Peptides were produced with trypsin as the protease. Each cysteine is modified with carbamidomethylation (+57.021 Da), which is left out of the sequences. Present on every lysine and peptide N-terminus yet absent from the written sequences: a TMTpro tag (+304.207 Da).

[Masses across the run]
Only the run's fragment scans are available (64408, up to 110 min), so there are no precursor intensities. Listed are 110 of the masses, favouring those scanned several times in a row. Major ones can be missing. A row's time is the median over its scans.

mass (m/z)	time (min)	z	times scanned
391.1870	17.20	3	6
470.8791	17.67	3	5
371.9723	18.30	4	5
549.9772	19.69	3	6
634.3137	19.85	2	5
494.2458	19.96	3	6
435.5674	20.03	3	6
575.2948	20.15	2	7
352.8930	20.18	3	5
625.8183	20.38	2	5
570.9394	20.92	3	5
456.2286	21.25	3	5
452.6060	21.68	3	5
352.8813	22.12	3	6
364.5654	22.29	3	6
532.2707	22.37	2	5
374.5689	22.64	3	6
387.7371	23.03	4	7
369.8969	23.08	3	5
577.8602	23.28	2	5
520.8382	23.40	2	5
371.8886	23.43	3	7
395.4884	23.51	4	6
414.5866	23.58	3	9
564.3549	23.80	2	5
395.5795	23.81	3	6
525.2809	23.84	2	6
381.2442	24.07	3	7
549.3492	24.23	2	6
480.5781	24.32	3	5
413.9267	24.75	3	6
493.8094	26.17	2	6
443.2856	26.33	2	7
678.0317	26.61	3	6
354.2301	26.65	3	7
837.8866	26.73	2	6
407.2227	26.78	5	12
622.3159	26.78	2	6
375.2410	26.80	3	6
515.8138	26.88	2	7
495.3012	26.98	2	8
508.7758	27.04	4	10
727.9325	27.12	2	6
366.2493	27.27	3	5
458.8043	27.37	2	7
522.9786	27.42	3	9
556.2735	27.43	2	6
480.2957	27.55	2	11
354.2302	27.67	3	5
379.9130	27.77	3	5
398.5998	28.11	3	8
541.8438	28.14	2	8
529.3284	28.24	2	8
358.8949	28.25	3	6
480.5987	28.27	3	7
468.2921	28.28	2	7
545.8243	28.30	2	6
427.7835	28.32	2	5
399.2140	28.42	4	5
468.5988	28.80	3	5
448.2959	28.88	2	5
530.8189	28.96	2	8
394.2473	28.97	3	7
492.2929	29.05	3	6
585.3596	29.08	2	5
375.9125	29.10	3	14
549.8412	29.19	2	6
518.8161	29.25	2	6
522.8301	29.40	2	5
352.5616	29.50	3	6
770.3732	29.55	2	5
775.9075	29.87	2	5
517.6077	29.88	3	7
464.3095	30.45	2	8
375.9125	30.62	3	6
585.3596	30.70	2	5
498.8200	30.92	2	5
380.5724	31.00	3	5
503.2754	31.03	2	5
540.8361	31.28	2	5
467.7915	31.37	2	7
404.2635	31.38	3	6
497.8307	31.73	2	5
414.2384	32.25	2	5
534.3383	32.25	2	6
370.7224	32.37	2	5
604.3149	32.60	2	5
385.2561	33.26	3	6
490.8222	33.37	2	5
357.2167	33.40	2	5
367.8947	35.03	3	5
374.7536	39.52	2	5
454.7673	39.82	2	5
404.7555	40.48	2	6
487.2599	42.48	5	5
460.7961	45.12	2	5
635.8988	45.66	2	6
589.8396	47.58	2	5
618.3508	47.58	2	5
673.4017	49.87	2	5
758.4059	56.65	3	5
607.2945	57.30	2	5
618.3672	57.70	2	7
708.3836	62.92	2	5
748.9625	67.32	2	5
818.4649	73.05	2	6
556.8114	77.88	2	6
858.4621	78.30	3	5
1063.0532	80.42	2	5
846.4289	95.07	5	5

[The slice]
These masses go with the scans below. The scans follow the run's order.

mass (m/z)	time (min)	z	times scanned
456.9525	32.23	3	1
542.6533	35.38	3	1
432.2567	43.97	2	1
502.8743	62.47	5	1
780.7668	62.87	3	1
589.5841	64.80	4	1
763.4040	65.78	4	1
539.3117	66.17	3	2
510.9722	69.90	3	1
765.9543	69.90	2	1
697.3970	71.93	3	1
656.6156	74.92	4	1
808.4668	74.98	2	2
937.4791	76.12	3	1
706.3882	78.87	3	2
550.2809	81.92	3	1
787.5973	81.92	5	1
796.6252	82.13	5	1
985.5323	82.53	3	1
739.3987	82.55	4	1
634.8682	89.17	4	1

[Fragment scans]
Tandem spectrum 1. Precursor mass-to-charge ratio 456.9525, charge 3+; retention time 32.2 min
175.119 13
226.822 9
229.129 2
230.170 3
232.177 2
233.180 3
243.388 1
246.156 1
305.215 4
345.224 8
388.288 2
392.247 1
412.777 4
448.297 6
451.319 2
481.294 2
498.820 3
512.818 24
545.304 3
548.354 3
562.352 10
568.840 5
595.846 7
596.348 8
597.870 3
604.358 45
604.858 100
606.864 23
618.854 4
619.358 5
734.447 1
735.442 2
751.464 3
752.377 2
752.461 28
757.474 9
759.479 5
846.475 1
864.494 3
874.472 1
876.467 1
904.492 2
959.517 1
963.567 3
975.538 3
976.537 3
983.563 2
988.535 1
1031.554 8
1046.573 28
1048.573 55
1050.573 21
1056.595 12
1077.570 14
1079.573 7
Best candidate: SKAEVAR (0.90)
Fragment matches: 512.82 b4^2, 175.12 y1, 562.35 b5^2, 345.22 y3, 448.30 b3^2, 412.78 b2^2, 305.22 whole tag, 597.87 b6^2, 545.30 y5, 229.13 y2-NH3, 246.16 y2, 392.25 b1

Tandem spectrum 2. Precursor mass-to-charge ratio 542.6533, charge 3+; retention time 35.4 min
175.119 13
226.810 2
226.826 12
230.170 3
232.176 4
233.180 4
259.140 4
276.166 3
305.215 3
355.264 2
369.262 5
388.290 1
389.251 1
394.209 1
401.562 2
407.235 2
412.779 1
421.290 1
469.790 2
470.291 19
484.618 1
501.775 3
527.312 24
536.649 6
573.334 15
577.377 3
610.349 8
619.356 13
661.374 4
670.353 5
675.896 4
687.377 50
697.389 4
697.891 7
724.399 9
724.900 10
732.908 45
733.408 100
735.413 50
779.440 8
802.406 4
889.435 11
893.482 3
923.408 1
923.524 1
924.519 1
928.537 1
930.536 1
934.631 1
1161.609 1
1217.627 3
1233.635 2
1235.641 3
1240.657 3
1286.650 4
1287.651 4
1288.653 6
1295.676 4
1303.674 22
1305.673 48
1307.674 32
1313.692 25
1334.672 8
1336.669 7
Best candidate: KSDNPSITR (0.99)
Fragment matches: 687.38 y6, 527.31 b4^2, 470.29 b3^2, 573.33 y5, 619.36 b6^2, 175.12 y1, 889.44 y8, 610.35 b6-H2O^2, 536.65 parent-H2O^3, 369.26 b1^2, 670.35 y6-NH3, 675.90 b7^2, 259.14 y2-NH3, 802.41 y7, 276.17 y2, 305.22 whole tag, 389.25 y3, 412.78 b2^2

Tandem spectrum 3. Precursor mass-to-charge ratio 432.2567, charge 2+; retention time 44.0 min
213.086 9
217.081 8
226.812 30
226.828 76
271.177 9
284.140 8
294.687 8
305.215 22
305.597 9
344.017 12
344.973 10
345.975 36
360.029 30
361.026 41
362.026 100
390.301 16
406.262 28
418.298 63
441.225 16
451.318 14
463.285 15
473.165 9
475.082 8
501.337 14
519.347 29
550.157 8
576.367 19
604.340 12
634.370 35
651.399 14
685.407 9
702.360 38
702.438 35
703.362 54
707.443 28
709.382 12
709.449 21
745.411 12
Best candidate: unknown

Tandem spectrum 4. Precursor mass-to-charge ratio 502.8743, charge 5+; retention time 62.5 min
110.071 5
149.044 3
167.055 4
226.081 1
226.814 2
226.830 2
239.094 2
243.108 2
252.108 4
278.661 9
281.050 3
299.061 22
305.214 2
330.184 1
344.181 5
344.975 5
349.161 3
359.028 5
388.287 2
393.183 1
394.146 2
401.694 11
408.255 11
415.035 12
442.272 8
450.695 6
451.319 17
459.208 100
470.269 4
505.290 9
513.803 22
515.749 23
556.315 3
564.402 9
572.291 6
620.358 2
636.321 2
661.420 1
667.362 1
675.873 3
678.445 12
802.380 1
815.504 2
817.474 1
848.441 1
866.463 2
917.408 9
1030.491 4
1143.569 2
Best candidate: HNMDDILQNVPNHNIK (0.99)
Fragment matches: 459.21 b5^2, 515.75 b6^2, 513.80 y6^2, 451.32 y1, 678.45 y3, 401.69 b4^2, 408.26 y4^2, 917.41 b5, 278.66 b2^2, 564.40 y2, 505.29 y6-NH3^2, 442.27 b1, 572.29 b7^2, 450.70 b5-NH3^2, 110.07 imm(H), 344.18 b3^2, 252.11 int NH, 1030.49 b6, 349.16 int PNH, 556.32 b2, 675.87 y9-NH3^2, 815.50 y4, 636.32 b8^2, 243.11 int QN, 305.21 whole tag, 1143.57 b7, 620.36 y8^2, 393.18 b4-NH3^2, 802.38 b4, 661.42 y3-NH3

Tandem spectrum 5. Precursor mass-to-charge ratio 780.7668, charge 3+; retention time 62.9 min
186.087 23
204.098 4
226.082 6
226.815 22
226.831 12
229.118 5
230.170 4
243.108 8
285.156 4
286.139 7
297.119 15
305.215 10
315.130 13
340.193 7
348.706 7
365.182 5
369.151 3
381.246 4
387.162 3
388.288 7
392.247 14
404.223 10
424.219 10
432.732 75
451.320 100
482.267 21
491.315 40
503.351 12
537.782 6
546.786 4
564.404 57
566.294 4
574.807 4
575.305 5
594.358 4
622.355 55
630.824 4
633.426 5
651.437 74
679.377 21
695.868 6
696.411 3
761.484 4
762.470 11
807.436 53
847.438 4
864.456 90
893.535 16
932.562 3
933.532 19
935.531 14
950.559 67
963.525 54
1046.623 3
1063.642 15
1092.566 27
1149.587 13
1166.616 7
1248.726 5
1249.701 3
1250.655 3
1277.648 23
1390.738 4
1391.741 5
Best candidate: SVMGQGVEGQIGNQSLK (0.99)
Fragment matches: 451.32 y1, 864.46 b6, 651.44 y3, 950.56 y6, 564.40 y2, 622.36 b3, 963.53 b7, 807.44 b5, 491.32 b2, 1092.57 b8, 1277.65 b10, 186.09 int GQ, 679.38 b4, 933.53 y6-NH3, 893.54 y5, 1063.64 y7, 297.12 int EGQ-H2O, 935.53 a7, 392.25 b1, 315.13 int EGQ, 1149.59 b9, 762.47 y4-NH3, 305.22 whole tag, 243.11 int NQ, 286.14 int GVE, 1248.73 y9, 1391.74 b11 13C, 633.43 y3-H2O, 229.12 int VE, 285.16 int QGV, 847.44 b6-NH3, 594.36 a3, 761.48 y4-H2O, 1390.74 b11, 381.25 y4-H2O^2, 387.16 int GNQS, 1046.62 y7-NH3

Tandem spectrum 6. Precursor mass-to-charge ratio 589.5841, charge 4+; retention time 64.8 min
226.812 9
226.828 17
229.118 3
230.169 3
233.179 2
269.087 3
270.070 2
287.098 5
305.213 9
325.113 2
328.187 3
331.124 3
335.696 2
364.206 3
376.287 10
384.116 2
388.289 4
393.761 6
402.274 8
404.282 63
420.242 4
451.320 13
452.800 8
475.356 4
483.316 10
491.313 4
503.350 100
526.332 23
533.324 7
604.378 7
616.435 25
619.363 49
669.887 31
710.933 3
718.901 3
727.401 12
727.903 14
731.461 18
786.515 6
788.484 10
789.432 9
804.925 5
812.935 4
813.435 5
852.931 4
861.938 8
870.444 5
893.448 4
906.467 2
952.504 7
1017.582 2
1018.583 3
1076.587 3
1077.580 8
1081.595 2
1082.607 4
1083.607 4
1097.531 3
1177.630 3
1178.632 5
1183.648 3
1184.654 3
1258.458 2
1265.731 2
Best candidate: VVIDGNDTGEFTPVRK (0.99)
Fragment matches: 503.35 b2, 404.28 b1, 619.36 y8^2, 669.89 y9^2, 616.44 b3, 526.33 y6^2, 731.46 b4, 727.90 y10^2 13C, 451.32 y1, 727.40 y10^2, 788.48 b5, 376.29 a1, 305.21 whole tag, 861.94 y13-NH3^2, 452.80 y5^2, 402.27 y4^2, 786.52 y4-NH3, 393.76 y4-NH3^2, 813.44 y12^2 13C, 287.10 int DGN, 870.44 y13^2, 475.36 a2, 812.94 y12^2, 229.12 int ID, 328.19 int VID, 331.12 int NDT

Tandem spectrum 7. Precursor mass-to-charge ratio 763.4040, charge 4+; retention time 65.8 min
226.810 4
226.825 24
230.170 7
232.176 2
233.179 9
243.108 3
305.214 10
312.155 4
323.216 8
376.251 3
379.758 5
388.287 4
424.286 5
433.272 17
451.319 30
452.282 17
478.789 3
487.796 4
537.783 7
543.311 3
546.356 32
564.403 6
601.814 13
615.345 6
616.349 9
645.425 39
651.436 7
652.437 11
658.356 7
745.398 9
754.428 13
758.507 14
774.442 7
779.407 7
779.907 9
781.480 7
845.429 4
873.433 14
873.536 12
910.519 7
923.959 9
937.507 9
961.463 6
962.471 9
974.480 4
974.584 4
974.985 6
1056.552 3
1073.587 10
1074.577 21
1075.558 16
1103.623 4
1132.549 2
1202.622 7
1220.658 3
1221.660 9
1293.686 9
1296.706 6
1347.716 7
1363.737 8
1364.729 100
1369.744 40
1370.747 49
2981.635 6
Best candidate: QIVLDTETTGMNQIGAHYEGHK (0.99)
Fragment matches: 645.43 b3, 546.36 b2, 451.32 y1, 433.27 b1, 873.43 y13^2, 758.51 b4, 601.81 y8^2, 873.54 b5, 305.21 whole tag, 923.96 y14^2, 937.51 y5, 779.91 y11^2 13C, 1202.62 y8, 658.36 y9^2, 779.41 y11^2, 774.44 y4, 537.78 y6^2, 974.99 y15^2 13C, 1103.62 b7, 974.48 y15^2, 974.58 b6, 1056.55 y6-H2O

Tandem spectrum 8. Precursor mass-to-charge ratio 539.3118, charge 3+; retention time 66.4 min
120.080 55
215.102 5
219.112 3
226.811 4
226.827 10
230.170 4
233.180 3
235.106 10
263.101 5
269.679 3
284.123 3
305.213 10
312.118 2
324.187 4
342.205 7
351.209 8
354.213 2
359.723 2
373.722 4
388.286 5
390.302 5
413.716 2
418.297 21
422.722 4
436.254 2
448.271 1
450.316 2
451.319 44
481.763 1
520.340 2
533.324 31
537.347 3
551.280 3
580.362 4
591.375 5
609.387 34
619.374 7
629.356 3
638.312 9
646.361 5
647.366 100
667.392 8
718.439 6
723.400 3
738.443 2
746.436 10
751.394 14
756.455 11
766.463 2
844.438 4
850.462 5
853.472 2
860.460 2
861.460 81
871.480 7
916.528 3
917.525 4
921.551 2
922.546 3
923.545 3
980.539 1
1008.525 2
Best candidate: MDSLVVSEK (0.99)
Fragment matches: 451.32 y1, 533.32 y7^2, 751.39 b4, 305.21 whole tag, 638.31 b3, 667.39 y3, 850.46 b5, 580.36 y2, 551.28 b2, 723.40 a4, 766.46 y4, 436.25 b1

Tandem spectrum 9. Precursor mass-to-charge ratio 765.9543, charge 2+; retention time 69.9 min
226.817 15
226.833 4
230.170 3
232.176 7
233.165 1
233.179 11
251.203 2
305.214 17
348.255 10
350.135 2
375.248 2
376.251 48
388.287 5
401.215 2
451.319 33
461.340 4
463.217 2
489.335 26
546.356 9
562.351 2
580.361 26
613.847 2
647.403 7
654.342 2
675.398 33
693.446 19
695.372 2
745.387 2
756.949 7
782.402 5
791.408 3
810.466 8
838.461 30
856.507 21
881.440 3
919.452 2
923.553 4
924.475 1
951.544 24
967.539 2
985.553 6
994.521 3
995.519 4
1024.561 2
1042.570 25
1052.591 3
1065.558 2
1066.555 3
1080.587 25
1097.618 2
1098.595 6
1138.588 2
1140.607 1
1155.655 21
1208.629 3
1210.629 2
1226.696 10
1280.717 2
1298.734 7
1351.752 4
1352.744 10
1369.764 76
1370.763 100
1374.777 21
Best candidate: ALGEYLEK (0.99)
Fragment matches: 376.25 b1, 451.32 y1, 675.40 b4, 838.46 b5, 489.34 b2, 580.36 y2, 1080.59 b7, 1042.57 y6, 951.54 b6, 856.51 y4, 1155.66 y7, 693.45 y3, 305.21 whole tag, 348.26 a1, 546.36 b3, 810.47 a5, 647.40 a4, 756.95 parent-H2O^2, 985.55 y5, 461.34 a2, 923.55 a6, 1052.59 a7, 562.35 y2-H2O, 463.22 int LGEY, 1024.56 y6-H2O, 350.14 int GEY, 967.54 y5-H2O

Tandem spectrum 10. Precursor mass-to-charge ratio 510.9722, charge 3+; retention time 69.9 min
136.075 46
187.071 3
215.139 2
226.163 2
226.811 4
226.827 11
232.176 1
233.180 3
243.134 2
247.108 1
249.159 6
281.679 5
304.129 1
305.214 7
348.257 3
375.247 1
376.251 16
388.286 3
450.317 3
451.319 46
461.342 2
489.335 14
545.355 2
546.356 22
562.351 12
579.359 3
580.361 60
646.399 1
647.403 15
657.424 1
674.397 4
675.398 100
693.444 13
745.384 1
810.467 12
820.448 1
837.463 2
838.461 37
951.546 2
Same neutral mass as scan 9, at another charge and at about the same time. Recurring here: scan 9's b2, b3, b4, b5, b6, y1, y2 and y3.
Best candidate: ALGEYLEK (0.99)
Fragment matches: 675.40 b4, 580.36 y2, 136.08 imm(Y), 451.32 y1, 838.46 b5, 546.36 b3, 376.25 b1, 647.40 a4, 489.34 b2, 693.44 y3, 810.47 a5, 562.35 y2-H2O, 305.21 whole tag, 281.68 y2-H2O^2, 348.26 a1, 187.07 int GE, 215.14 int LE-CO, 226.16 y1^2, 243.13 int LE, 461.34 a2, 951.55 b6, 820.45 b5-H2O

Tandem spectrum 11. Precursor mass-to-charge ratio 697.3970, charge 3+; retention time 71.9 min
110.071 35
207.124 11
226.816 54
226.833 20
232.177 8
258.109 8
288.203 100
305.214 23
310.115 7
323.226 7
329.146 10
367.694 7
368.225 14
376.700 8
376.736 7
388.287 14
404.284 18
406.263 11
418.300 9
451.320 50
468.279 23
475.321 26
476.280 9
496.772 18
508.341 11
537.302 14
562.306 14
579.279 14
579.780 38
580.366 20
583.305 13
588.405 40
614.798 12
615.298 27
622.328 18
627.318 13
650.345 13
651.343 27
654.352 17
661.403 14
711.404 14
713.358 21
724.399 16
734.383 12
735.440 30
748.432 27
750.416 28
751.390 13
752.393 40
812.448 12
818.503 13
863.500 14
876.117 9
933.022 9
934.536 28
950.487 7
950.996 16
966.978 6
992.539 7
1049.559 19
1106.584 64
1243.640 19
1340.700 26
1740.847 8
Best candidate: VAIM[Oxidation]QEALTTMEK isolated at M+1 (0.90)
Fragment matches: 451.32 y1, 588.41 b3, 735.44 b4, 475.32 b2, 305.21 whole tag, 580.37 y2, 404.28 b1, 711.40 y3, 863.50 b5, 751.39 y10^2, 812.45 y4, 992.54 b6

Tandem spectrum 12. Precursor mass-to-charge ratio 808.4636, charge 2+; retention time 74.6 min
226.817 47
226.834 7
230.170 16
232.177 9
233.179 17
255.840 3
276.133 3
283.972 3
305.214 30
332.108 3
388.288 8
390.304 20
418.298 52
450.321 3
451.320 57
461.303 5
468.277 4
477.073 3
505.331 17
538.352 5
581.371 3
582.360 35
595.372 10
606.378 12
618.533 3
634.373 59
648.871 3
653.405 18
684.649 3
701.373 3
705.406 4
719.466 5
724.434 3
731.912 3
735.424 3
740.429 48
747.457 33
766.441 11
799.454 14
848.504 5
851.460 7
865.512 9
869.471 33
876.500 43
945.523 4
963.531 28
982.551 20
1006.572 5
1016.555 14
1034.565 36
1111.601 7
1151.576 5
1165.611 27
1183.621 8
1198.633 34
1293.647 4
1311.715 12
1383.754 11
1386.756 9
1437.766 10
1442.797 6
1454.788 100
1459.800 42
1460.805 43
Best candidate: LSEIESAMK (0.99)
Fragment matches: 634.37 b3, 451.32 y1, 418.30 b1, 740.43 y4, 876.50 b5, 1034.57 b7, 582.36 y2, 1198.63 y8, 747.46 b4, 869.47 y5, 305.21 whole tag, 963.53 b6, 1165.61 b8, 982.55 y6, 390.30 a1, 505.33 b2, 799.45 parent-H2O^2, 1016.56 b7-H2O, 606.38 a3, 851.46 y5-H2O, 1111.60 y7, 1006.57 a7, 719.47 a4, 848.50 a5, 945.52 b6-H2O

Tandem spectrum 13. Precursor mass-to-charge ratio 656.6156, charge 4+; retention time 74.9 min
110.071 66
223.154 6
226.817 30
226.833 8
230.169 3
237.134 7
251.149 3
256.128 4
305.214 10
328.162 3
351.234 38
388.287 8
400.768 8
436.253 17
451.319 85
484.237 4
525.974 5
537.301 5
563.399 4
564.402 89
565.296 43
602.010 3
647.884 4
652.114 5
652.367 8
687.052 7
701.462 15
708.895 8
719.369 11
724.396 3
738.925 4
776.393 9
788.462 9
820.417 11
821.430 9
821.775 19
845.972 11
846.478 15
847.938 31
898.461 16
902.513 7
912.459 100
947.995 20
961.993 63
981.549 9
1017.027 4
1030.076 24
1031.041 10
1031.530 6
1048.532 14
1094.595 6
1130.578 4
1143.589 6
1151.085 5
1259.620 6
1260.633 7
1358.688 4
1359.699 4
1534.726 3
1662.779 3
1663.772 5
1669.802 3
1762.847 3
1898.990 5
Best candidate: MEPGTIDVIRYDEVHLK (0.99)
Fragment matches: 912.46 b13^2, 564.40 y2, 451.32 y1, 110.07 imm(H), 961.99 b14^2, 565.30 b2, 351.23 y3^2, 847.94 b12^2, 1030.08 y15^2, 436.25 b1, 701.46 y3, 846.48 y11^2 13C, 1048.53 b7, 719.37 b4, 820.42 b5, 845.97 y11^2, 305.21 whole tag, 981.55 y14^2, 788.46 y10^2, 400.77 y4^2, 708.90 b10^2, 652.37 parent-H2O^4 13C, 237.13 int VH, 687.05 y15^3, 902.51 y12^2, 1094.60 y16^2, 223.15 int HL-CO, 525.97 y10^3, 537.30 a2, 652.11 parent-H2O^4, 738.93 y9^2, 484.24 int PGTID, 256.13 int PGT, 251.15 int HL, 602.01 y12^3

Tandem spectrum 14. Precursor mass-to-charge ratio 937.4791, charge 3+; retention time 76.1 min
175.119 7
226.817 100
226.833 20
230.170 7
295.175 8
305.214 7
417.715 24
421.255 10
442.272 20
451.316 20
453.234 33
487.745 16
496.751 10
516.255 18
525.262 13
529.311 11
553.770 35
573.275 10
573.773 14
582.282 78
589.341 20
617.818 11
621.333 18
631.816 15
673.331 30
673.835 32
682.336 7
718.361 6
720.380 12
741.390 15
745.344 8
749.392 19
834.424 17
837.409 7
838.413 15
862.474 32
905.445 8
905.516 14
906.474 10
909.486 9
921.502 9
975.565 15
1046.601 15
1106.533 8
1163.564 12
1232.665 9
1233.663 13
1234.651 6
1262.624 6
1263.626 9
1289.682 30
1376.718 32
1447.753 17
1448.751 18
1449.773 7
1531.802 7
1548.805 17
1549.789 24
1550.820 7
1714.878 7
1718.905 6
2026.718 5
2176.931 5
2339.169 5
Best candidate: HFMNASGGGVTASGGEAILQAEFVR (0.99)
Fragment matches: 582.28 b9^2, 553.77 b8^2, 453.23 b5^2, 673.84 b11-NH3^2, 862.47 y7, 1376.72 y13, 673.33 b11-H2O^2, 1289.68 y12, 417.72 b4^2, 442.27 b1, 589.34 b2, 749.39 y6, 516.26 b7-H2O^2, 1448.75 y14 13C, 621.33 y5, 1447.75 y14, 834.42 b4, 1548.81 y15, 487.75 b6-H2O^2, 1046.60 y9, 975.57 y8, 631.82 b10^2, 573.77 b9-NH3^2, 1233.66 y11 13C, 525.26 b7^2, 720.38 b3, 1163.56 b9, 573.28 b9-H2O^2, 421.26 y3, 496.75 b6^2, 1232.67 y11, 1263.63 b10 13C, 1106.53 b8, 295.18 b2^2, 682.34 b11^2, 305.21 whole tag, 175.12 y1, 1262.62 b10

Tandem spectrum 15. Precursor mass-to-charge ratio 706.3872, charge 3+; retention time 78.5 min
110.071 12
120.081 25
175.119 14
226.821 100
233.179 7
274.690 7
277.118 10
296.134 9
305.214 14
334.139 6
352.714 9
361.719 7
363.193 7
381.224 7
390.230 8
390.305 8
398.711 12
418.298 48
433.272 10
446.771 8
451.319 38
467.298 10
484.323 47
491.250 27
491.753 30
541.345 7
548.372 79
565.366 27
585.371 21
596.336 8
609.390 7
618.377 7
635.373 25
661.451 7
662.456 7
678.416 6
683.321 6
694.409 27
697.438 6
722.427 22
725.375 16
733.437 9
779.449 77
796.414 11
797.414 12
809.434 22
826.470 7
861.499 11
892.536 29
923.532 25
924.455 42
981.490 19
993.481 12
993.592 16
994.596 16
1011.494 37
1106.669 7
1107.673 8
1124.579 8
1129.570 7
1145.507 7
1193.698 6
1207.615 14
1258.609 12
Best candidate: IFEDN[Deamidated]SLTIGHTPLVR (0.99)
Fragment matches: 779.45 y7, 418.30 b1, 484.32 y4, 924.46 b5, 1011.49 b6, 892.54 y8, 694.41 b3, 565.37 b2, 120.08 imm(F), 809.43 b4, 722.43 y6, 585.37 y5, 994.60 y9 13C, 993.59 y9, 1207.62 b8-H2O, 175.12 y1, 305.21 whole tag, 993.48 b6-H2O, 110.07 imm(H), 277.12 int FE, 467.30 y4-NH3, 296.13 int GHT, 352.71 y6-H2O^2, 446.77 y8^2, 1107.67 y10 13C, 390.23 y7^2, 390.31 a1, 1124.58 b7, 1106.67 y10, 381.22 y7-H2O^2, 361.72 y6^2, 1193.70 y11

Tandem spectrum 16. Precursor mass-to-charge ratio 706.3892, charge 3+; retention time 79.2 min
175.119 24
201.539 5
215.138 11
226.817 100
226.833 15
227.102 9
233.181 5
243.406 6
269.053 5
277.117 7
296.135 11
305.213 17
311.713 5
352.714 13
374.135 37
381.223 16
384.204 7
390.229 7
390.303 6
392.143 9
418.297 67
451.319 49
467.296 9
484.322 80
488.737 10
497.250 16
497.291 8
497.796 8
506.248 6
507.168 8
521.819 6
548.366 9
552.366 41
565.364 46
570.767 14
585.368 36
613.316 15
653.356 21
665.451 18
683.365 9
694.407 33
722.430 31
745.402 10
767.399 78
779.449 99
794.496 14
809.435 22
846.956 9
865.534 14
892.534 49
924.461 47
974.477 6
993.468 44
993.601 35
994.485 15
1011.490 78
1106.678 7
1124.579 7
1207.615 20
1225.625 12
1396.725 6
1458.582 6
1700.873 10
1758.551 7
Same precursor as scan 15. Shared peaks include that scan's y1, y4, y5, y6, y7, y7^2, y8 and y10.
Best candidate: IFEDN[Deamidated]SLTIGHTPLVR (0.99)
Fragment matches: 779.45 y7, 484.32 y4, 1011.49 b6, 418.30 b1, 892.53 y8, 924.46 b5, 565.36 b2, 374.14 int FED-H2O, 585.37 y5, 694.41 b3, 722.43 y6, 175.12 y1, 809.44 b4, 1207.62 b8-H2O, 305.21 whole tag, 381.22 y7-H2O^2, 352.71 y6-H2O^2, 1225.63 b8, 296.14 int GHT, 215.14 int LT, 392.14 int FED, 467.30 y4-NH3, 497.80 y9^2 13C, 497.29 y9^2, 507.17 int FEDN[Deamidated], 1124.58 b7, 1106.68 y10, 390.23 y7^2, 277.12 int FE, 390.30 a1

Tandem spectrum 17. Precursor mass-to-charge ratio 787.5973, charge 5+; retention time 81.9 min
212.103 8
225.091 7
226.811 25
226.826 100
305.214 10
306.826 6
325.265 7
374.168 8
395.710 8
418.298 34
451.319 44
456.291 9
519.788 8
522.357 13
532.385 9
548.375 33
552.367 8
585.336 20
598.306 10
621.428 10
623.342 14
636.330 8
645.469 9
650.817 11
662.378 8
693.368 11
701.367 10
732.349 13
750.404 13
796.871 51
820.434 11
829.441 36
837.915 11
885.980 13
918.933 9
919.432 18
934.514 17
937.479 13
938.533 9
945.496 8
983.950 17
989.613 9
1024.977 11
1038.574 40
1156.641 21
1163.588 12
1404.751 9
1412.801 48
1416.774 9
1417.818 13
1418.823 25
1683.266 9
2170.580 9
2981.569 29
Best candidate: MAEGPFPEHYEPFETPLGTNPLHPNVISNPAAR (0.90)
Fragment matches: 796.87 b11^2, 1038.57 y10, 829.44 y16^2, 919.43 b13^2 13C, 934.51 y18^2, 623.34 y18^3, 732.35 b10^2, 937.48 b6, 885.98 y17^2, 750.40 y14^2, 1163.59 b8, 693.37 b4, 650.82 b9^2, 1024.98 b15-H2O^2, 820.43 y16-H2O^2, 305.21 whole tag, 918.93 b13^2, 519.79 y10^2, 636.33 b3, 374.17 int FPE

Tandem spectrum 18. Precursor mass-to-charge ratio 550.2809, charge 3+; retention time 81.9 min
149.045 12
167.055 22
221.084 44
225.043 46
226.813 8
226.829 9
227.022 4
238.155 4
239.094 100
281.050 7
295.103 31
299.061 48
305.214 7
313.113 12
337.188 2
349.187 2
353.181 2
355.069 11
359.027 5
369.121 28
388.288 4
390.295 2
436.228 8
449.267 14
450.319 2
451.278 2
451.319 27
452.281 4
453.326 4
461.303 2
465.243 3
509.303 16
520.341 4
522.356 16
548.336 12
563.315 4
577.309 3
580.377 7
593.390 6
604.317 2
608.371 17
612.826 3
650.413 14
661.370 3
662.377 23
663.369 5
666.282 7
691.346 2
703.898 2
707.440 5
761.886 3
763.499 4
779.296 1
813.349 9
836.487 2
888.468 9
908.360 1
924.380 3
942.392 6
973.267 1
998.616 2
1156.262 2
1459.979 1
Best candidate: FGVVEFDDNFR (0.90)
Fragment matches: 608.37 b3, 509.30 b2, 813.35 y6, 436.23 y3, 305.21 whole tag, 666.28 y5, 580.38 a3, 942.39 y7, 707.44 b4, 452.28 b1, 924.38 y7-H2O, 836.49 b5

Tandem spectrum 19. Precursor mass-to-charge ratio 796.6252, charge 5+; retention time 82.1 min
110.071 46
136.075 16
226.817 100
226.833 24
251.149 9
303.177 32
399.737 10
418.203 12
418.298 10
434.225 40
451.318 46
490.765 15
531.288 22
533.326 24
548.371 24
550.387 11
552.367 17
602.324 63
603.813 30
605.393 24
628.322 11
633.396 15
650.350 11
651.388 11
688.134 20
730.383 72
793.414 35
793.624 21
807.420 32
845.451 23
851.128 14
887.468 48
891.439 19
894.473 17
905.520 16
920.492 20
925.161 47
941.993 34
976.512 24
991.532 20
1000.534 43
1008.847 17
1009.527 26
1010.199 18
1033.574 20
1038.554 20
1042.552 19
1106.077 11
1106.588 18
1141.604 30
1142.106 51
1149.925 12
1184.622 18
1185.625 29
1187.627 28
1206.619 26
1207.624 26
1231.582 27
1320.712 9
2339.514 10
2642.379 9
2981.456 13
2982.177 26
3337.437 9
Best candidate: DLYEAGYDIRPTIAVTQAHLQIPEIHQAIDAGR (0.98)
Fragment matches: 730.38 y7, 602.32 y6, 1142.11 b18^2 13C, 887.47 b21^3, 925.16 b22^3, 110.07 imm(H), 1000.53 b24^3, 434.23 y8^2, 941.99 b14^2, 303.18 y3, 807.42 b4-H2O, 1141.60 b18^2, 603.81 y11^2, 1231.58 b8, 1207.62 y11 13C, 1206.62 y11, 533.33 b2, 531.29 y5, 991.53 b15^2, 1106.59 b17^2 13C, 136.08 imm(Y), 490.77 y9^2, 418.20 y4, 1106.08 b17^2, 2642.38 b21-H2O, 251.15 int HL

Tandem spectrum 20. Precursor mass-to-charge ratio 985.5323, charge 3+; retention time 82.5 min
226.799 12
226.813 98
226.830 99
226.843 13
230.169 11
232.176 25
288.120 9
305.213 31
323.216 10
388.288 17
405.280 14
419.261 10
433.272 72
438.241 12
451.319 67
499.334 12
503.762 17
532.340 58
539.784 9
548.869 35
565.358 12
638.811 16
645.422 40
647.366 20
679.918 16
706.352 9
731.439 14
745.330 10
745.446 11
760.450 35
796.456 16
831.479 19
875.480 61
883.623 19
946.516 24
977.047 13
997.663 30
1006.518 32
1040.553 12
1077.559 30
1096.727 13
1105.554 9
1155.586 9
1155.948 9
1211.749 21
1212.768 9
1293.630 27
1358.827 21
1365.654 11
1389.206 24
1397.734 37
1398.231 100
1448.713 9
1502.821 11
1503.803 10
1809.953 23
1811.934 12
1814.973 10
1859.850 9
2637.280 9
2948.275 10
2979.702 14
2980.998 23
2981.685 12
Best candidate: QVIDDMATDATMFDVNKK (0.99)
Fragment matches: 433.27 b1, 451.32 y1, 875.48 b5, 532.34 b2, 645.42 b3, 760.45 b4, 548.87 y4^2, 1006.52 b6, 305.21 whole tag, 997.66 y3, 1077.56 b7, 1293.63 b9, 1358.83 y6, 1211.75 y5, 883.62 y2, 831.48 y9^2, 679.92 y6^2, 405.28 a1, 1096.73 y4, 1040.55 y13^2, 499.33 y3^2, 1155.59 y15^2, 288.12 int ATD

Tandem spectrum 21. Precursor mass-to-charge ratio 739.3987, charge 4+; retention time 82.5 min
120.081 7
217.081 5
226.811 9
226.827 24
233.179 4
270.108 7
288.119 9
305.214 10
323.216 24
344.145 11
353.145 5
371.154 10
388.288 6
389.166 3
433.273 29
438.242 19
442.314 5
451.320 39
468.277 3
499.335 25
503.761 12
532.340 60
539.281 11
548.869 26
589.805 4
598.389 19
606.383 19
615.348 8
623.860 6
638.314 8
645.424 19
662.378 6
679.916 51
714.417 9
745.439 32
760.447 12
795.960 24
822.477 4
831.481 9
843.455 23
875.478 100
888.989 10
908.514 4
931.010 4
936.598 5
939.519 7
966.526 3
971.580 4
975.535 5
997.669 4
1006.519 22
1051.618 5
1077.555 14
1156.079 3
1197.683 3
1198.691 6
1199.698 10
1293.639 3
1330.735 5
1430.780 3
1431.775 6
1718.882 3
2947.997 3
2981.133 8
The same neutral mass as scan 20, in a different charge state and at about the same time. Recurring here: that scan's b7, b9, y1, y3, y3^2, y4^2, y6^2 and y9^2.
Best candidate: QVIDDMATDATMFDVNKK (0.99)
Fragment matches: 875.48 b5, 532.34 b2, 679.92 y6^2, 451.32 y1, 745.44 y7^2, 433.27 b1, 548.87 y4^2, 499.34 y3^2, 795.96 y8^2, 1006.52 b6, 645.42 b3, 606.38 y5^2, 1077.56 b7, 760.45 b4, 344.15 int IDD, 888.99 y10^2, 305.21 whole tag, 831.48 y9^2, 288.12 int ATD, 939.52 y11^2, 270.11 int ATD-H2O, 120.08 imm(F), 442.31 y2^2, 217.08 int TD, 822.48 y9-H2O^2, 997.67 y3, 931.01 y11-NH3^2, 1293.64 b9, 389.17 int TDAT, 966.53 y12-NH3^2

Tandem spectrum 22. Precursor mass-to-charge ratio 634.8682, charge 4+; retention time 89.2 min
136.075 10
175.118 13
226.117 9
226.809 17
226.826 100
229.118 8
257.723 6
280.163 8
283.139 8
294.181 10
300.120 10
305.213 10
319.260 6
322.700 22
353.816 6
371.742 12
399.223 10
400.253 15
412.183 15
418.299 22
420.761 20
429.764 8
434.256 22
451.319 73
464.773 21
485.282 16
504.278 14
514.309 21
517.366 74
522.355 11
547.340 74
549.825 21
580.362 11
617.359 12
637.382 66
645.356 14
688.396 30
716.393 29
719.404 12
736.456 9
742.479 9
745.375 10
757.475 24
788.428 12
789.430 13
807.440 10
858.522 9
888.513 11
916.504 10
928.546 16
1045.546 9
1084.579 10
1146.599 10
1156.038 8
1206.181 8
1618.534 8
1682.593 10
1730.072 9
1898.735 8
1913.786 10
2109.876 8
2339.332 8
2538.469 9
Best candidate: IVPQGEVAVVEFDLVGEK (0.90)
Fragment matches: 517.37 b2, 451.32 y1, 637.38 y3, 418.30 b1, 928.55 b6, 412.18 int PQGE, 580.36 y2, 399.22 int EVAV, 305.21 whole tag, 742.48 b4, 736.46 y4, 283.14 int PQG

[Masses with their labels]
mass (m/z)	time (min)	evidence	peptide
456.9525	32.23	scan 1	SKAEVAR
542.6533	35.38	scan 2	KSDNPSITR
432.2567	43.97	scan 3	unknown
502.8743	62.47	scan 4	HNMDDILQNVPNHNIK
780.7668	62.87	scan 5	SVMGQGVEGQIGNQSLK
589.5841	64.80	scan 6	VVIDGNDTGEFTPVRK
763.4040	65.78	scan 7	QIVLDTETTGMNQIGAHYEGHK
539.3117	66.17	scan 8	MDSLVVSEK
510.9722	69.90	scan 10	ALGEYLEK
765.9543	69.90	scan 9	ALGEYLEK
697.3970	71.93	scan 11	VAIM[Oxidation]QEALTTMEK isolated at M+1
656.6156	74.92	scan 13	MEPGTIDVIRYDEVHLK
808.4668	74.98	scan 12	LSEIESAMK
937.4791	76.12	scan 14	HFMNASGGGVTASGGEAILQAEFVR
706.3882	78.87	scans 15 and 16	IFEDN[Deamidated]SLTIGHTPLVR
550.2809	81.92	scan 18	FGVVEFDDNFR
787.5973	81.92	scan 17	MAEGPFPEHYEPFETPLGTNPLHPNVISNPAAR
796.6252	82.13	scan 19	DLYEAGYDIRPTIAVTQAHLQIPEIHQAIDAGR
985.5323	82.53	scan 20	QVIDDMATDATMFDVNKK
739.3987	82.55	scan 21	QVIDDMATDATMFDVNKK
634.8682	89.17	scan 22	IVPQGEVAVVEFDLVGEK